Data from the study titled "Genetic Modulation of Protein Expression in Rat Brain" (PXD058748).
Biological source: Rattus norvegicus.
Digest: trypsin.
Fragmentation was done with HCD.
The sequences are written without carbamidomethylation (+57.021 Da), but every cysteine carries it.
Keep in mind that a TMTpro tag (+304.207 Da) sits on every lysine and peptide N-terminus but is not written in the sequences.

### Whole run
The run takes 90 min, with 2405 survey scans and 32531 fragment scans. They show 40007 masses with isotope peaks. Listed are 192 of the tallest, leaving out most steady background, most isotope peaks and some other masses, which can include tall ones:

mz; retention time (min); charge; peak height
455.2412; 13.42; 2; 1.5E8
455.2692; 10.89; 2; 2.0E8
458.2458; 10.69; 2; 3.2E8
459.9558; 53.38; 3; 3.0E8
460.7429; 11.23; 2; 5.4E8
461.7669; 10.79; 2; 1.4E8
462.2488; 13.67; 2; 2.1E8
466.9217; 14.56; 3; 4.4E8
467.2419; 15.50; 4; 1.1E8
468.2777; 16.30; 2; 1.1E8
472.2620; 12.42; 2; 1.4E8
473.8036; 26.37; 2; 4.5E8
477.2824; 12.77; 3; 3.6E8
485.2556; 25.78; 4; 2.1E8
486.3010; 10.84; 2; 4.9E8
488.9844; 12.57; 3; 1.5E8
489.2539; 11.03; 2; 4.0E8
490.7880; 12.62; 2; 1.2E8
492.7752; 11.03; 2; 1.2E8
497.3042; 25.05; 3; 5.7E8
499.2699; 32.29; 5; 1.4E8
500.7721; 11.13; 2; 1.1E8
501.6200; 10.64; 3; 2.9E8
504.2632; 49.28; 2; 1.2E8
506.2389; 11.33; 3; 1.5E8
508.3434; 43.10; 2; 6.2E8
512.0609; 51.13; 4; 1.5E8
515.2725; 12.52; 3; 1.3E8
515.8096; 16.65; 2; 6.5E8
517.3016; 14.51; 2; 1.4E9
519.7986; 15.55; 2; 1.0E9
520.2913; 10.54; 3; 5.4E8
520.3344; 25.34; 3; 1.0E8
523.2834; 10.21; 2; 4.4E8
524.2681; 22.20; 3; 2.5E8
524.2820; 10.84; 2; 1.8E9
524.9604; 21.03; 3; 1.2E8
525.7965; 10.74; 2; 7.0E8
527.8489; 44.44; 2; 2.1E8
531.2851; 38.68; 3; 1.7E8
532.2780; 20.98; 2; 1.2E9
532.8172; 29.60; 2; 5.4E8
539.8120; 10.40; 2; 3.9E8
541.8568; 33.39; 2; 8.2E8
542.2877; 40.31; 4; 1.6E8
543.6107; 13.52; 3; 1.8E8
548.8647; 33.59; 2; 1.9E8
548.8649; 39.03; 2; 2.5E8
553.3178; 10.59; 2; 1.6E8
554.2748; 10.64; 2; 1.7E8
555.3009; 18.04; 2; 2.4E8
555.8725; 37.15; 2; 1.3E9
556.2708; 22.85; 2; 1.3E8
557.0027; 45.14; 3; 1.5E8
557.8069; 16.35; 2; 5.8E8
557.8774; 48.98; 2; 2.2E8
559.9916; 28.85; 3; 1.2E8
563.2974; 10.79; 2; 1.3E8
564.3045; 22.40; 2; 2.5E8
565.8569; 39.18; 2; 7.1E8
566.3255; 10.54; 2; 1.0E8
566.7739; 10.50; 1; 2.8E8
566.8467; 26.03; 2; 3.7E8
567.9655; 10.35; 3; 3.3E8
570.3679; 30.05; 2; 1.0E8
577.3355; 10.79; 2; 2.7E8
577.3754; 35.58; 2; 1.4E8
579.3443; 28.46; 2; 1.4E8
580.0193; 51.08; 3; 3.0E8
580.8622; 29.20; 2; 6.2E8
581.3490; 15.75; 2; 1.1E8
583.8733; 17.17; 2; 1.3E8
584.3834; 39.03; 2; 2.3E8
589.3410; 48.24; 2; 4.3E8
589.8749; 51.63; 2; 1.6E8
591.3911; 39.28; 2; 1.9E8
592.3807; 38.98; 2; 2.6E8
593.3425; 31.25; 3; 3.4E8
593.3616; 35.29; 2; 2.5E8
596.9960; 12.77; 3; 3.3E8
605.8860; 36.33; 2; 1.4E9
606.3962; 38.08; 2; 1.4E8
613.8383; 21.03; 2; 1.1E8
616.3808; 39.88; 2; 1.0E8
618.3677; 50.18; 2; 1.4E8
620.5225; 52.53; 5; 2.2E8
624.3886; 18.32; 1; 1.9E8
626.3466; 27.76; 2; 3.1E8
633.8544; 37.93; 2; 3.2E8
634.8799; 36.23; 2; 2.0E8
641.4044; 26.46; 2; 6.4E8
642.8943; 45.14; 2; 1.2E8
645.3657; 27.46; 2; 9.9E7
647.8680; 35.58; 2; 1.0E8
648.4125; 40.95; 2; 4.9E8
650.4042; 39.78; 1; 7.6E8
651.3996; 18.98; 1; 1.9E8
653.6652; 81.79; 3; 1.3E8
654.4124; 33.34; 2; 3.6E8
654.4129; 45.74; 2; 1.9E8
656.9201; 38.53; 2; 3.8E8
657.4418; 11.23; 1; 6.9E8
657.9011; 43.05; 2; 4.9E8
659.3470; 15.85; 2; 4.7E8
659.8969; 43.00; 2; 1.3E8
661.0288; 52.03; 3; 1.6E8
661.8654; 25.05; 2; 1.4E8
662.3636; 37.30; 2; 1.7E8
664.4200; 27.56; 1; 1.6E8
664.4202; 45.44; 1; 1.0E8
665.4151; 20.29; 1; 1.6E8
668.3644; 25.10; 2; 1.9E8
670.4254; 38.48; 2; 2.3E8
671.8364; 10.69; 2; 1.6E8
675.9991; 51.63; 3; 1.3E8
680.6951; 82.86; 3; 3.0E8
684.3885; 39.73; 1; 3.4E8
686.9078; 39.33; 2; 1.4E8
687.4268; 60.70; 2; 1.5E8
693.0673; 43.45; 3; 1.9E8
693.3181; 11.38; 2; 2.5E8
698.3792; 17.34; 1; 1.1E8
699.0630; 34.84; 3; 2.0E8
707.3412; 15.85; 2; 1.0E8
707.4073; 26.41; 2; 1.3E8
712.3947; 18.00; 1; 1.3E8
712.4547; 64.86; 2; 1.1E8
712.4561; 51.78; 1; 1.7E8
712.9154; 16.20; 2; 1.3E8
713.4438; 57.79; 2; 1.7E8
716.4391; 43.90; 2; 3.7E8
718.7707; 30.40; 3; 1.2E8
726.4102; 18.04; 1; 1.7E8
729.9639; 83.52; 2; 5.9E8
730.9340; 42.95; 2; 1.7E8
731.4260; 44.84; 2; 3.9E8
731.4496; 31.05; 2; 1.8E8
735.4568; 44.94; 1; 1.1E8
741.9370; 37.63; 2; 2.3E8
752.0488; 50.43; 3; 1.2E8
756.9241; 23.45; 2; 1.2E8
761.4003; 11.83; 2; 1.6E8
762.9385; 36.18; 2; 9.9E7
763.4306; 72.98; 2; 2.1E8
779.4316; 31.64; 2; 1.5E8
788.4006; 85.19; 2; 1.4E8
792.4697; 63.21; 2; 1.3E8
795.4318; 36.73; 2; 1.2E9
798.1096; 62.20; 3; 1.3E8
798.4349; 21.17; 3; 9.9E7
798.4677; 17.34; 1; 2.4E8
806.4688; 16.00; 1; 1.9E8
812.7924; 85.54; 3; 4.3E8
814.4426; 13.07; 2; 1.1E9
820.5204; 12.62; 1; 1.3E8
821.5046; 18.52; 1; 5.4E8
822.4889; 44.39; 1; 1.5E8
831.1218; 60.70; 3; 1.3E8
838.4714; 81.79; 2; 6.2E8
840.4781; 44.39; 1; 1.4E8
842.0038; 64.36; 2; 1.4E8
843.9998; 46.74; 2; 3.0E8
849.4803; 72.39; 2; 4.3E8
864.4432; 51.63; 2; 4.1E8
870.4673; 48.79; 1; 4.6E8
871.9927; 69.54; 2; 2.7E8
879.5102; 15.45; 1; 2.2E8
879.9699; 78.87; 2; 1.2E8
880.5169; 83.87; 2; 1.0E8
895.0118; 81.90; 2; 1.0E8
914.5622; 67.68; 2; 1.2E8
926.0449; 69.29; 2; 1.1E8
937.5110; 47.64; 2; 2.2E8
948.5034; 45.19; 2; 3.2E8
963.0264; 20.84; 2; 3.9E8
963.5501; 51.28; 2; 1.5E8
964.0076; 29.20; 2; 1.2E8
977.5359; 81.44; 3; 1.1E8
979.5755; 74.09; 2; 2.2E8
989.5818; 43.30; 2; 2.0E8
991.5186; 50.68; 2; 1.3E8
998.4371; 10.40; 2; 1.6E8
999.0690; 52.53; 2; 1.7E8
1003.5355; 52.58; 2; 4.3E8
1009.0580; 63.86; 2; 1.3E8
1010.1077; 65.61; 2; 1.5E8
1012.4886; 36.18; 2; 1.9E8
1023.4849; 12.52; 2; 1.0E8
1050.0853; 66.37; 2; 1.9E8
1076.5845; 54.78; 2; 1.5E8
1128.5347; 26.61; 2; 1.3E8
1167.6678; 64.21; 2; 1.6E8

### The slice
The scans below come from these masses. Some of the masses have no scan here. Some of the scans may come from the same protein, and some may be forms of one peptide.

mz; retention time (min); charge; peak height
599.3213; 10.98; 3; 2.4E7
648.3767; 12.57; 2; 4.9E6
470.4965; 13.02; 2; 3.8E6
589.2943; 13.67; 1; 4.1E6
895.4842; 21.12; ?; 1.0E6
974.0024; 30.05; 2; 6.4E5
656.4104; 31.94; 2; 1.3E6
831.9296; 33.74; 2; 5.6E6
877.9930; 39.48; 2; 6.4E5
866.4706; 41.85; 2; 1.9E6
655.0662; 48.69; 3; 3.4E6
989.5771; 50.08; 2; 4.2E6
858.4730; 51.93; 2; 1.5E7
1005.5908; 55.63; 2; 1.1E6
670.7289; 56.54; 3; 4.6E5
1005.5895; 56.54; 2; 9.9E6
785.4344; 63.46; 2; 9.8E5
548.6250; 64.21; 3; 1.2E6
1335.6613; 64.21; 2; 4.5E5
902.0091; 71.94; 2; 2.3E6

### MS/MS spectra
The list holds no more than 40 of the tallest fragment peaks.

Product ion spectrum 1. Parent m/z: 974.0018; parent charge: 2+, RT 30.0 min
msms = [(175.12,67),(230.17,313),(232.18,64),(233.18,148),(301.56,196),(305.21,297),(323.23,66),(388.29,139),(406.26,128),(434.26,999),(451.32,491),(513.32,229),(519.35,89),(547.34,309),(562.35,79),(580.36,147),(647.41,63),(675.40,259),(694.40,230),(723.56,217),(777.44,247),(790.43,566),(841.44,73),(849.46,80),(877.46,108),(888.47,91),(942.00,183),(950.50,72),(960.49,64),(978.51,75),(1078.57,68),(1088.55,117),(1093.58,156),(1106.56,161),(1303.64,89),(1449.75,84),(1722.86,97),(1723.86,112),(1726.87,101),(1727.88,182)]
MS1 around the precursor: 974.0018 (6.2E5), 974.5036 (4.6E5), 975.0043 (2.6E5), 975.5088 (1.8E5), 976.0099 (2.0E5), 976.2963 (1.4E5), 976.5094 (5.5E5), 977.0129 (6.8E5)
ID: ELQDSTQM(+15.99)NEK
How sure: very strong
Next best: nothing close
From: Cullin 2 (Cul2, D4A0H4)
Ions assigned: 451.32 [y1]; 580.36 [y2]; 694.40 [y3]; 841.44 [y4]; 434.26 [b1]; 547.34 [b2]; 675.40 [b3]; 790.43 [b4]; 877.46 [b5]; 978.51 [b6]; 1106.56 [b7]; 562.35 [y2-H2O]; 777.44 [y4-CH4SO]; 1093.58 [y7-CH4SO]; 1449.75 [y10-CH4SO]; 960.49 [b6-H2O]; 1088.55 [b7-H2O]; 1303.64 [b9-CH4SO]; 406.26 [a1]; 519.35 [a2]; 647.41 [a3]; 849.46 [a5]; 1078.57 [a7]; 942.00 [p-CH4SO++]; 305.21 [whole tag]

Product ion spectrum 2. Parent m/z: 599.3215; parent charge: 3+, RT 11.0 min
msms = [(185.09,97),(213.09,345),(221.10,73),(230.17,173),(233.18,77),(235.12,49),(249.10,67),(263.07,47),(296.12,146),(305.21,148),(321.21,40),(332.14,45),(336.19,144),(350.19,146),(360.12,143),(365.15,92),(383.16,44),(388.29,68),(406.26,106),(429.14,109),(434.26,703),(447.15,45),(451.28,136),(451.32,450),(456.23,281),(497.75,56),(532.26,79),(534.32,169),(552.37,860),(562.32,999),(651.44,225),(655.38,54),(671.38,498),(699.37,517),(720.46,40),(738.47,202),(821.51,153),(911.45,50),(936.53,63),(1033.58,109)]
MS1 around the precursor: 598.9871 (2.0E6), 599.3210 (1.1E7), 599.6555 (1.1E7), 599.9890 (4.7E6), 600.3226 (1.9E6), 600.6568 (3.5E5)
ID: EQHPDM(+15.99)SVTK
How sure: very strong
Next best: nothing close
From: Erythrocyte membrane protein band 4.1-like 3 (Epb41l3, A6KF70)
Ions assigned: 451.32 [y1]; 552.37 [y2]; 651.44 [y3]; 738.47 [y4]; 434.26 [b1]; 562.32 [b2]; 699.37 [b3]; 350.19 [b3++]; 911.45 [b5]; 456.23 [b5++]; 720.46 [y4-H2O]; 821.51 [y5-CH4SO]; 936.53 [y6-CH4SO]; 1033.58 [y7-CH4SO]; 406.26 [a1]; 534.32 [a2]; 671.38 [a3]; 185.09 [internal PD-CO]; 213.09 [internal PD]; 235.12 [internal HP]; 263.07 [internal DM(+15.99)]; 360.12 [internal PDM(+15.99)]; 447.15 [internal PDM(+15.99)S]; 305.21 [whole tag]

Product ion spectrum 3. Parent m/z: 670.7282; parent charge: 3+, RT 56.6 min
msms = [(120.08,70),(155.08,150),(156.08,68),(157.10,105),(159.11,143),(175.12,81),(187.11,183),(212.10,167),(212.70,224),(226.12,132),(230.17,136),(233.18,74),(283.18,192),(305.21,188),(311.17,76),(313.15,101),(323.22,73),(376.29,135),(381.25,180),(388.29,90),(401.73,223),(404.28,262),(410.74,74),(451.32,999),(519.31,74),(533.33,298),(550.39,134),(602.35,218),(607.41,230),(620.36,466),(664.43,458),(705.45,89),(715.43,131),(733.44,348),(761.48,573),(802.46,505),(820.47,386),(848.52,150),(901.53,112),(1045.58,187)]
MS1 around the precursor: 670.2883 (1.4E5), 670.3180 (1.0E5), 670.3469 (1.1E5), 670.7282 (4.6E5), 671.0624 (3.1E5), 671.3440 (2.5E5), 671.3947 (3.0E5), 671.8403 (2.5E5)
ID: VESISVGSVSPGGVK
How sure: very strong
Next best: nothing close
From: Erythrocyte membrane protein band 4.1-like 3 (Epb41l3, A6KF70)
Ions assigned: 451.32 [y1]; 550.39 [y2]; 607.41 [y3]; 664.43 [y4]; 761.48 [y5]; 381.25 [y5++]; 848.52 [y6]; 404.28 [b1]; 533.33 [b2]; 620.36 [b3]; 733.44 [b4]; 820.47 [b5]; 602.35 [b3-H2O]; 715.43 [b4-H2O]; 802.46 [b5-H2O]; 901.53 [b6-H2O]; 1045.58 [b8-H2O]; 376.29 [a1]; 705.45 [a4]; 155.08 [internal PG]; 157.10 [internal VG]; 159.11 [internal SV-CO]; 187.11 [internal SV]; 212.10 [internal PGG]; 311.17 [internal PGGV]; 305.21 [whole tag]

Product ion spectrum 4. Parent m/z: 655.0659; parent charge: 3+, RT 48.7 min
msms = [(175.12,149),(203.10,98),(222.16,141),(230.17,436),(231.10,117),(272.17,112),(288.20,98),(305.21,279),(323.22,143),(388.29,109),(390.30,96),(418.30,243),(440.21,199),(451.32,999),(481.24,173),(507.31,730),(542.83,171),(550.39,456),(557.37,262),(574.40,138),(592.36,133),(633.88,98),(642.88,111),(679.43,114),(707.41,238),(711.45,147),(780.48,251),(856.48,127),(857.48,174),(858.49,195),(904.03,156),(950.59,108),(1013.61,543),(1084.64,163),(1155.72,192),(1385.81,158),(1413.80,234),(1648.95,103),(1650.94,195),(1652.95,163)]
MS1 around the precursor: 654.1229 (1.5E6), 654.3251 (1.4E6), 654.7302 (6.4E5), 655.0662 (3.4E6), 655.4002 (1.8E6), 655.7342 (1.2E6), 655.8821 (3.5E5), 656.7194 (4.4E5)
ID: LRPGLGDAVTEVK
How sure: very strong
Next best: nothing close
From: Gamma-aminobutyric acid receptor subunit alpha-3 (Gabra3, P20236)
Ions assigned: 451.32 [y1]; 550.39 [y2]; 679.43 [y3]; 780.48 [y4]; 950.59 [y6]; 418.30 [b1]; 574.40 [b2]; 1013.61 [b7]; 507.31 [b7++]; 1084.64 [b8]; 542.83 [b8++]; 592.36 [b9++]; 642.88 [b10++]; 1413.80 [b11]; 707.41 [b11++]; 557.37 [b2-NH3]; 711.45 [b4-NH3]; 633.88 [b10-H2O++]; 390.30 [a1]; 1385.81 [a11]; 203.10 [internal TE-CO]; 231.10 [internal TE]; 440.21 [internal PGLGD]; 305.21 [whole tag]

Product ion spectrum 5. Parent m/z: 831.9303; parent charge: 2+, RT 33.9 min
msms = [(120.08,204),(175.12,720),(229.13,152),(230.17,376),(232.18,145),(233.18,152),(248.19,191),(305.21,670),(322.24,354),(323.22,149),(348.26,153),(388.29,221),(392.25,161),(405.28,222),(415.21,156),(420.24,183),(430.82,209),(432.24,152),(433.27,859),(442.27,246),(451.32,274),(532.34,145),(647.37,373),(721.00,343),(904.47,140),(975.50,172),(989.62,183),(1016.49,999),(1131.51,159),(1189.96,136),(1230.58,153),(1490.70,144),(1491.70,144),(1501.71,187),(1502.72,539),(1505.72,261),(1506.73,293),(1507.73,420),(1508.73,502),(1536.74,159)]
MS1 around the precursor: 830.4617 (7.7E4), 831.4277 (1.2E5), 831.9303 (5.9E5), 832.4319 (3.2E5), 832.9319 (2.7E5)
ID: QVDADAAQQWAR
How sure: very strong
Next best: nothing close
From: NFKB inhibitor interacting Ras-like 1 (Nkiras1, A0A8I6APQ3)
Ions assigned: 175.12 [y1]; 432.24 [y3]; 1016.49 [y9]; 1131.51 [y10]; 1230.58 [y11]; 433.27 [b1]; 532.34 [b2]; 647.37 [b3]; 904.47 [b6]; 975.50 [b7]; 229.13 [y2-NH3]; 415.21 [y3-NH3]; 405.28 [a1]; 305.21 [whole tag]

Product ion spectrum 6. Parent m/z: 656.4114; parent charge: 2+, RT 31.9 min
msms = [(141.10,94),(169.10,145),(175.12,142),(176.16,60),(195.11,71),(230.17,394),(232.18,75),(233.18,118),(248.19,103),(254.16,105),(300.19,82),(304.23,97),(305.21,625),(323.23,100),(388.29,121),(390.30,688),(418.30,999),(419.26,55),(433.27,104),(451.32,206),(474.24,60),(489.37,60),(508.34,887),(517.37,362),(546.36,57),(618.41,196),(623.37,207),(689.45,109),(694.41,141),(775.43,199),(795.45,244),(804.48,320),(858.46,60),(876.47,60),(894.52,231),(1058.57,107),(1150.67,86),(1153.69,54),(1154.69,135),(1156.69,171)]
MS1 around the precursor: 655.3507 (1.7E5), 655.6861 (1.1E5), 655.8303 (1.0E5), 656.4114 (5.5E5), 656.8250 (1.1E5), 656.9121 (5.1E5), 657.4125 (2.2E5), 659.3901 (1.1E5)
ID: IVTADGK
How sure: very strong
Next best: nothing close
From: Sortilin-related VPS10 domain containing receptor 1 (Sorcs1, A0A8I6AEA1)
Ions assigned: 451.32 [y1]; 508.34 [y2]; 623.37 [y3]; 694.41 [y4]; 795.45 [y5]; 894.52 [y6]; 418.30 [b1]; 517.37 [b2]; 618.41 [b3]; 689.45 [b4]; 804.48 [b5]; 390.30 [a1]; 489.37 [a2]; 305.21 [whole tag]

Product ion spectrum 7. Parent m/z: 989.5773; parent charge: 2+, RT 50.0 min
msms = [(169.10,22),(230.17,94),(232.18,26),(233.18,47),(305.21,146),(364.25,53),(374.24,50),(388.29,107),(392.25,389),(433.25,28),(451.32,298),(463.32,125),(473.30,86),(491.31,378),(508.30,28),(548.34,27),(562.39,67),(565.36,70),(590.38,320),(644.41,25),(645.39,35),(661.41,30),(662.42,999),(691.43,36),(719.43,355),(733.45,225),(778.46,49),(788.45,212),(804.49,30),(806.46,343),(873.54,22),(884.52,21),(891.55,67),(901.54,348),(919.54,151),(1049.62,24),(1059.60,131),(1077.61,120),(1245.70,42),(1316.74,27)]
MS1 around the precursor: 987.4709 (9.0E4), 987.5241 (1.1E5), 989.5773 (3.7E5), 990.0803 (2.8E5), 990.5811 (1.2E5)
ID: SVVESIASPAAPNK
How sure: very strong
Next best: nothing close
From: Serine/threonine-protein kinase PAK 3 (Pak3, Q62829)
Ions assigned: 451.32 [y1]; 565.36 [y2]; 662.42 [y3]; 733.45 [y4]; 804.49 [y5]; 901.54 [y6]; 1059.60 [y8]; 392.25 [b1]; 491.31 [b2]; 590.38 [b3]; 719.43 [b4]; 806.46 [b5]; 919.54 [b6]; 1077.61 [b8]; 1245.70 [b10]; 1316.74 [b11]; 548.34 [y2-NH3]; 644.41 [y3-H2O]; 645.39 [y3-NH3]; 884.52 [y6-NH3]; 473.30 [b2-H2O]; 788.45 [b5-H2O]; 364.25 [a1]; 463.32 [a2]; 562.39 [a3]; 691.43 [a4]; 778.46 [a5]; 891.55 [a6]; 1049.62 [a8]; 169.10 [internal PA]; 305.21 [whole tag]

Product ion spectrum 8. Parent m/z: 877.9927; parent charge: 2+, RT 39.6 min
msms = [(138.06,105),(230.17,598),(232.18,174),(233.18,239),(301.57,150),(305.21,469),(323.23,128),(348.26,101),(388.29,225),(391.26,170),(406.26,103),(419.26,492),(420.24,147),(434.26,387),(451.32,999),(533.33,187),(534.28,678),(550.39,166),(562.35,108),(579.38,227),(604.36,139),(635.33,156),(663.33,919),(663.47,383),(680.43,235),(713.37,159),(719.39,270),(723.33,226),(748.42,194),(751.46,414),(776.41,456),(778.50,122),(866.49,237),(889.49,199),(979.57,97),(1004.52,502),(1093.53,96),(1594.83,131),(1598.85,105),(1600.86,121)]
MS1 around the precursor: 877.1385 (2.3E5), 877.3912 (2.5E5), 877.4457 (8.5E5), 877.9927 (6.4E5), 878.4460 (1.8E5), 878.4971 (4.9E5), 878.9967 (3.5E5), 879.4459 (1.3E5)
ID: NDEIIDATQK
How sure: very strong
Next best: nothing close
From: [histone H3]-lysine(36) N-trimethyltransferase (Setd2, A0A8I6AUV5)
Ions assigned: 451.32 [y1]; 579.38 [y2]; 680.43 [y3]; 751.46 [y4]; 866.49 [y5]; 979.57 [y6]; 419.26 [b1]; 534.28 [b2]; 663.33 [b3]; 776.41 [b4]; 889.49 [b5]; 1004.52 [b6]; 562.35 [y2-NH3]; 391.26 [a1]; 635.33 [a3]; 748.42 [a4]; 305.21 [whole tag]

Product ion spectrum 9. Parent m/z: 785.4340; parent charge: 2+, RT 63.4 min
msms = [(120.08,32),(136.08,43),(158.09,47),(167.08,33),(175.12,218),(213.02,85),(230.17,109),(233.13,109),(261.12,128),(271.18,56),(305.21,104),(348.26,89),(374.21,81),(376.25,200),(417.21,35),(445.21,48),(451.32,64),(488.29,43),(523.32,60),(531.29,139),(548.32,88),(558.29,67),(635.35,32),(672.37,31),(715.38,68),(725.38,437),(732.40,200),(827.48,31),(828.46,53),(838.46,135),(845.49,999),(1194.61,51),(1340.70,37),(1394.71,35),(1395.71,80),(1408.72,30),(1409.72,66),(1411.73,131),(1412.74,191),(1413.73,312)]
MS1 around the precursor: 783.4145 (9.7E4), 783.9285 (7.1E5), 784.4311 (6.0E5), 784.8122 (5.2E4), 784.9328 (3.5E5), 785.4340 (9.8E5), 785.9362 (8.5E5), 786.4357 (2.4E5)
ID: AFSDIPSPYLR
How sure: very strong
Next best: nothing close
From: Gfo/Idh/MocA-like oxidoreductase domain containing 1 (Gfod1, A0ABK0L8X2)
Ions assigned: 175.12 [y1]; 548.32 [y4]; 635.35 [y5]; 732.40 [y6]; 845.49 [y7]; 1194.61 [y10]; 376.25 [b1]; 523.32 [b2]; 725.38 [b4]; 838.46 [b5]; 158.09 [y1-NH3]; 271.18 [y2-NH3]; 531.29 [y4-NH3]; 715.38 [y6-NH3]; 827.48 [y7-H2O]; 828.46 [y7-NH3]; 348.26 [a1]; 233.13 [internal PY-CO]; 261.12 [internal PY]; 374.21 [internal PYL]; 445.21 [internal PSPY]; 558.29 [internal PSPYL]; 120.08 [immonium F]; 136.08 [immonium Y]; 305.21 [whole tag]

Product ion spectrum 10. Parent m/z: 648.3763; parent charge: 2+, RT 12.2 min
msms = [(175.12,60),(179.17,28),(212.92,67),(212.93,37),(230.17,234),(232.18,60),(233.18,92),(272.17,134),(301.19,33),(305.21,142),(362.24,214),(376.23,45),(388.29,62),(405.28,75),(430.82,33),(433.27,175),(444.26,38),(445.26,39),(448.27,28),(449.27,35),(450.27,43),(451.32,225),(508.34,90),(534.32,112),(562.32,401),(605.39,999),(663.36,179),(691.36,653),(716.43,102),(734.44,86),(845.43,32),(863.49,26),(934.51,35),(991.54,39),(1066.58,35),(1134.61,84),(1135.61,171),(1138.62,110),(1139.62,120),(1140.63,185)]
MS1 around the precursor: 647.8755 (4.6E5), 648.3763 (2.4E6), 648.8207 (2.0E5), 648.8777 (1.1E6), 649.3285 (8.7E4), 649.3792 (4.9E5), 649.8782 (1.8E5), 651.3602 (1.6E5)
ID: GAEEPGK
How sure: very strong
Next best: nothing close
From: Arf-GAP with GTPase, ANK repeat and PH domain-containing protein 2 (Agap2, Q8CGU4)
Ions assigned: 451.32 [y1]; 508.34 [y2]; 605.39 [y3]; 734.44 [y4]; 863.49 [y5]; 934.51 [y6]; 362.24 [b1]; 433.27 [b2]; 562.32 [b3]; 691.36 [b4]; 845.43 [b6]; 716.43 [y4-H2O]; 405.28 [a2]; 534.32 [a3]; 663.36 [a4]; 305.21 [whole tag]

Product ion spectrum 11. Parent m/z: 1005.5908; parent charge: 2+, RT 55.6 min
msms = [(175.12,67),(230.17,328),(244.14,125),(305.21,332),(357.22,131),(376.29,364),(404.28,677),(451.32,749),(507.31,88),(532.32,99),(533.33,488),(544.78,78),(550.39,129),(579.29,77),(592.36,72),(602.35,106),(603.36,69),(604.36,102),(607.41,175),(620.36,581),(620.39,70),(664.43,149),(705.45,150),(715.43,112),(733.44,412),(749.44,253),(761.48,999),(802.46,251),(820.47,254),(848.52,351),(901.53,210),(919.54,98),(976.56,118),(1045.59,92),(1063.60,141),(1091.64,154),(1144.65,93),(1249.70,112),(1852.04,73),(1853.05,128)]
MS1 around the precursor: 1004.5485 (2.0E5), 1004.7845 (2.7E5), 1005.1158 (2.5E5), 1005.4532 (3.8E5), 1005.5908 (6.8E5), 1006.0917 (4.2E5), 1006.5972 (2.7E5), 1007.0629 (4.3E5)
Same neutral mass as scan 3, at another charge. Recurring here: that scan's b4, b5, y1, y2, y3, y4, y5 and y6.
ID: VESISVGSVSPGGVK
How sure: very strong
Next best: nothing close
From: Erythrocyte membrane protein band 4.1-like 3 (Epb41l3, A6KF70)
Ions assigned: 451.32 [y1]; 550.39 [y2]; 607.41 [y3]; 664.43 [y4]; 761.48 [y5]; 848.52 [y6]; 1091.64 [y9]; 404.28 [b1]; 533.33 [b2]; 620.36 [b3]; 733.44 [b4]; 820.47 [b5]; 919.54 [b6]; 976.56 [b7]; 1063.60 [b8]; 1249.70 [b10]; 602.35 [b3-H2O]; 715.43 [b4-H2O]; 802.46 [b5-H2O]; 901.53 [b6-H2O]; 1045.59 [b8-H2O]; 1144.65 [b9-H2O]; 376.29 [a1]; 592.36 [a3]; 705.45 [a4]; 305.21 [whole tag]

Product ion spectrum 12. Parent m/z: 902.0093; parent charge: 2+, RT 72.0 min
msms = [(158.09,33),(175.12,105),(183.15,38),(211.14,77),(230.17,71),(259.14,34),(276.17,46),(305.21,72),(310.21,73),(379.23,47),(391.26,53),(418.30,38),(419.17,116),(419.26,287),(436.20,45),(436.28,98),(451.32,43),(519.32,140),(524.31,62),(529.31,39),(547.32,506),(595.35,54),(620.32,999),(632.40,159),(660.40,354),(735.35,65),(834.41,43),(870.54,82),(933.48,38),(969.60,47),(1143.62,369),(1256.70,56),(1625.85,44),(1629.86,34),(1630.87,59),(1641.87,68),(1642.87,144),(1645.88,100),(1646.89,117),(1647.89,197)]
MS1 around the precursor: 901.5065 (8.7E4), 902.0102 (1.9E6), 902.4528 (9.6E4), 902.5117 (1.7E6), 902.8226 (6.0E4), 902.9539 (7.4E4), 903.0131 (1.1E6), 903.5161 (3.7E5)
ID: NQLPLVVDAICTR
How sure: very strong
Next best: nothing close
From: Ankyrin repeat and FYVE domain containing 1 (Ankfy1, A0A8I5Y6Q8)
Ions assigned: 175.12 [y1]; 276.17 [y2]; 436.20 [y3]; 620.32 [y5]; 735.35 [y6]; 834.41 [y7]; 933.48 [y8]; 1143.62 [y10]; 1256.70 [y11]; 419.26 [b1]; 547.32 [b2]; 660.40 [b3]; 870.54 [b5]; 969.60 [b6]; 158.09 [y1-NH3]; 259.14 [y2-NH3]; 419.17 [y3-NH3]; 529.31 [b2-H2O]; 391.26 [a1]; 519.32 [a2]; 632.40 [a3]; 183.15 [internal LP-CO]; 211.14 [internal LP]; 310.21 [internal PLV]; 524.31 [internal PLVVD]; 595.35 [internal PLVVDA]; 305.21 [whole tag]

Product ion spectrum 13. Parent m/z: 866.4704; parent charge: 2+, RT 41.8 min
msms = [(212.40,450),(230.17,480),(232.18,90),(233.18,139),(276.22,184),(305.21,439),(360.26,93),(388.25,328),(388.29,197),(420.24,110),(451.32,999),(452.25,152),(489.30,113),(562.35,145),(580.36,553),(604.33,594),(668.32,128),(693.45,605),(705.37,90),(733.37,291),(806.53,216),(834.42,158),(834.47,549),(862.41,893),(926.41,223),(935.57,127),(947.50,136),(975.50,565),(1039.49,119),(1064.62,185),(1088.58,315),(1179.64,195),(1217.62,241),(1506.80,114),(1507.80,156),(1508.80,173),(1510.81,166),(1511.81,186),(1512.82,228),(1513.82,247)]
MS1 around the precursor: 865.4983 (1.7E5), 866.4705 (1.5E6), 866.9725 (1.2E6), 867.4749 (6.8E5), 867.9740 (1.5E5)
ID: M(+15.99)TDEEILEK
How sure: very strong
Next best: nothing close
From: Serine/threonine-protein kinase PAK 3 (Pak3, Q62829)
Ions assigned: 451.32 [y1]; 580.36 [y2]; 693.45 [y3]; 806.53 [y4]; 935.57 [y5]; 1064.62 [y6]; 1179.64 [y7]; 452.25 [b1]; 668.32 [b3]; 926.41 [b5]; 1039.49 [b6]; 562.35 [y2-H2O]; 489.30 [b2-CH4SO]; 604.33 [b3-CH4SO]; 733.37 [b4-CH4SO]; 862.41 [b5-CH4SO]; 975.50 [b6-CH4SO]; 1088.58 [b7-CH4SO]; 1217.62 [b8-CH4SO]; 834.47 [p-CH4SO++]; 305.21 [whole tag]

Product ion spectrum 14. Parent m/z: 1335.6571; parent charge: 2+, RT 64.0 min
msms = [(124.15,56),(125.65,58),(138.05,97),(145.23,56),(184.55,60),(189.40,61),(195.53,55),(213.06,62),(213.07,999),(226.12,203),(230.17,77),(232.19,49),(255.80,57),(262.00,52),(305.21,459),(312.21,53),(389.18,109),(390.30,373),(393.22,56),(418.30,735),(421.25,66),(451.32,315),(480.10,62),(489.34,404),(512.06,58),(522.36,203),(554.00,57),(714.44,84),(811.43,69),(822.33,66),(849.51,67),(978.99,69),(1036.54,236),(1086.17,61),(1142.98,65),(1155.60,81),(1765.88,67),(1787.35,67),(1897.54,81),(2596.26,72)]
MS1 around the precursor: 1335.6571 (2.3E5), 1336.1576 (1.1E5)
ID: IAPQYYDMSNFPQCEAK
How sure: very strong
Next best: nothing close
From: RNA helicase (Dhx15, D3ZD97)
Ions assigned: 451.32 [y1]; 522.36 [y2]; 811.43 [y4]; 1036.54 [y6]; 418.30 [b1]; 489.34 [b2]; 714.44 [b4]; 1155.60 [b7]; 390.30 [a1]; 226.12 [internal PQ]; 389.18 [internal PQY]; 305.21 [whole tag]

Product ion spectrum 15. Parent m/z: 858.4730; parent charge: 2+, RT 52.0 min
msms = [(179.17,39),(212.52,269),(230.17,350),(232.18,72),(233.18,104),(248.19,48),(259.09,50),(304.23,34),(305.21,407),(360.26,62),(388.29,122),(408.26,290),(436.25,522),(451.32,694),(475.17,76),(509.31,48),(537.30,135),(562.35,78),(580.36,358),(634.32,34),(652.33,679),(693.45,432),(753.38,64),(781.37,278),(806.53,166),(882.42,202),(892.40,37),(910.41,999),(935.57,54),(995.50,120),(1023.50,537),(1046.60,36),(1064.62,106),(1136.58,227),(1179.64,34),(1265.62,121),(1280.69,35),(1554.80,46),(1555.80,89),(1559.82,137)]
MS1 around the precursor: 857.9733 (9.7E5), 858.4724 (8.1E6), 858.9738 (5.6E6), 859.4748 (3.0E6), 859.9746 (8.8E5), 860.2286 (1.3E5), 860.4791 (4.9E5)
Relative to scan 13, this peptide measures about 15.99 Da lighter. Shared peaks include that scan's y1, y2, y3, y4, y5, y6 and y7. Shifted by that mass: that scan's b1 to 436.25, b3 to 652.33, b5 to 910.41, b6 to 1023.50.
ID: MTDEEILEK
How sure: very strong
Next best: nothing close
From: Serine/threonine-protein kinase PAK 3 (Pak3, Q62829)
Ions assigned: 451.32 [y1]; 580.36 [y2]; 693.45 [y3]; 806.53 [y4]; 935.57 [y5]; 1064.62 [y6]; 1179.64 [y7]; 1280.69 [y8]; 436.25 [b1]; 537.30 [b2]; 652.33 [b3]; 781.37 [b4]; 910.41 [b5]; 1023.50 [b6]; 1136.58 [b7]; 1265.62 [b8]; 562.35 [y2-H2O]; 1046.60 [y6-H2O]; 634.32 [b3-H2O]; 892.40 [b5-H2O]; 408.26 [a1]; 509.31 [a2]; 753.38 [a4]; 882.42 [a5]; 995.50 [a6]; 259.09 [internal EE]; 475.17 [internal TDEE]; 305.21 [whole tag]

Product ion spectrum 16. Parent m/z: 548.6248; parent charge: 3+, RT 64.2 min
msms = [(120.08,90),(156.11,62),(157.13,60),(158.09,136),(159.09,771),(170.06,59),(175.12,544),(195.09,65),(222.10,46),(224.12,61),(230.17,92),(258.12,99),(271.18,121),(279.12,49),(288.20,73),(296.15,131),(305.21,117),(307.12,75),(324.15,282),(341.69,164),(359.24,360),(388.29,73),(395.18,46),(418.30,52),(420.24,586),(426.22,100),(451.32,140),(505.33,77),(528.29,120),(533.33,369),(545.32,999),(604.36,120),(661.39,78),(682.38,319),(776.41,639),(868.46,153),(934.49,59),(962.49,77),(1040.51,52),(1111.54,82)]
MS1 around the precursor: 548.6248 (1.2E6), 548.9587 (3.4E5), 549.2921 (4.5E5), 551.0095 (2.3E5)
ID: DLAGDWHWALR
How sure: very strong
Next best: nothing close
From: Protein spinster homolog 1 (Spns1, Q2YDU8)
Ions assigned: 175.12 [y1]; 288.20 [y2]; 359.24 [y3]; 545.32 [y4]; 682.38 [y5]; 341.69 [y5++]; 868.46 [y6]; 1040.51 [y8]; 1111.54 [y9]; 420.24 [b1]; 533.33 [b2]; 604.36 [b3]; 661.39 [b4]; 776.41 [b5]; 962.49 [b6]; 158.09 [y1-NH3]; 271.18 [y2-NH3]; 528.29 [y4-NH3]; 426.22 [y6-NH3++]; 505.33 [a2]; 934.49 [a6]; 258.12 [internal WA]; 296.15 [internal WH-CO]; 324.15 [internal WH]; 395.18 [internal HWA]; 159.09 [immonium W]; 305.21 [whole tag]

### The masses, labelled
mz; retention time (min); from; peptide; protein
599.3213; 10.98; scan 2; EQHPDM(+15.99)SVTK; Epb41l3
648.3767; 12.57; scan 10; GAEEPGK; Agap2
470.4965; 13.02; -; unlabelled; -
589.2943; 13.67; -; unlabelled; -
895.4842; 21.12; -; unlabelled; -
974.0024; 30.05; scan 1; ELQDSTQM(+15.99)NEK; Cul2
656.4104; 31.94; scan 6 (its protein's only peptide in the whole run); IVTADGK; Sorcs1 (rests on one peptide)
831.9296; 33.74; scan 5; QVDADAAQQWAR; Nkiras1
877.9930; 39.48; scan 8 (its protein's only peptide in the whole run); NDEIIDATQK; Setd2 (rests on one peptide)
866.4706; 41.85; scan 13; M(+15.99)TDEEILEK; Pak3
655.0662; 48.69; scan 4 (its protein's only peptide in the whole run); LRPGLGDAVTEVK; Gabra3 (rests on one peptide)
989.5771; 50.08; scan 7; SVVESIASPAAPNK; Pak3
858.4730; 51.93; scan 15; MTDEEILEK; Pak3
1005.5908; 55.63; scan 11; VESISVGSVSPGGVK; Epb41l3
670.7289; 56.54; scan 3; VESISVGSVSPGGVK; Epb41l3
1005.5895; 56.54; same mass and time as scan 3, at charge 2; VESISVGSVSPGGVK; Epb41l3
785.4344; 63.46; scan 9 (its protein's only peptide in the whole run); AFSDIPSPYLR; Gfod1 (rests on one peptide)
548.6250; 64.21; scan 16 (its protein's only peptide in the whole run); DLAGDWHWALR; Spns1 (rests on one peptide)
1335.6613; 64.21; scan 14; IAPQYYDMSNFPQCEAK; Dhx15
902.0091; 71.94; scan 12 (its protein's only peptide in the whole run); NQLPLVVDAICTR; Ankfy1 (rests on one peptide)

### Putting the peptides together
- Scans 2, 3 and 11: 2 peptides of Erythrocyte membrane protein band 4.1-like 3 (Epb41l3, A6KF70). These scans cover residues 971-985 and 1080-1089 of its 1105 residues.
- Scans 7, 13 and 15: 2 peptides of Serine/threonine-protein kinase PAK 3 (Pak3, Q62829). These scans cover residues 205-218 and 246-254 of its 544 residues.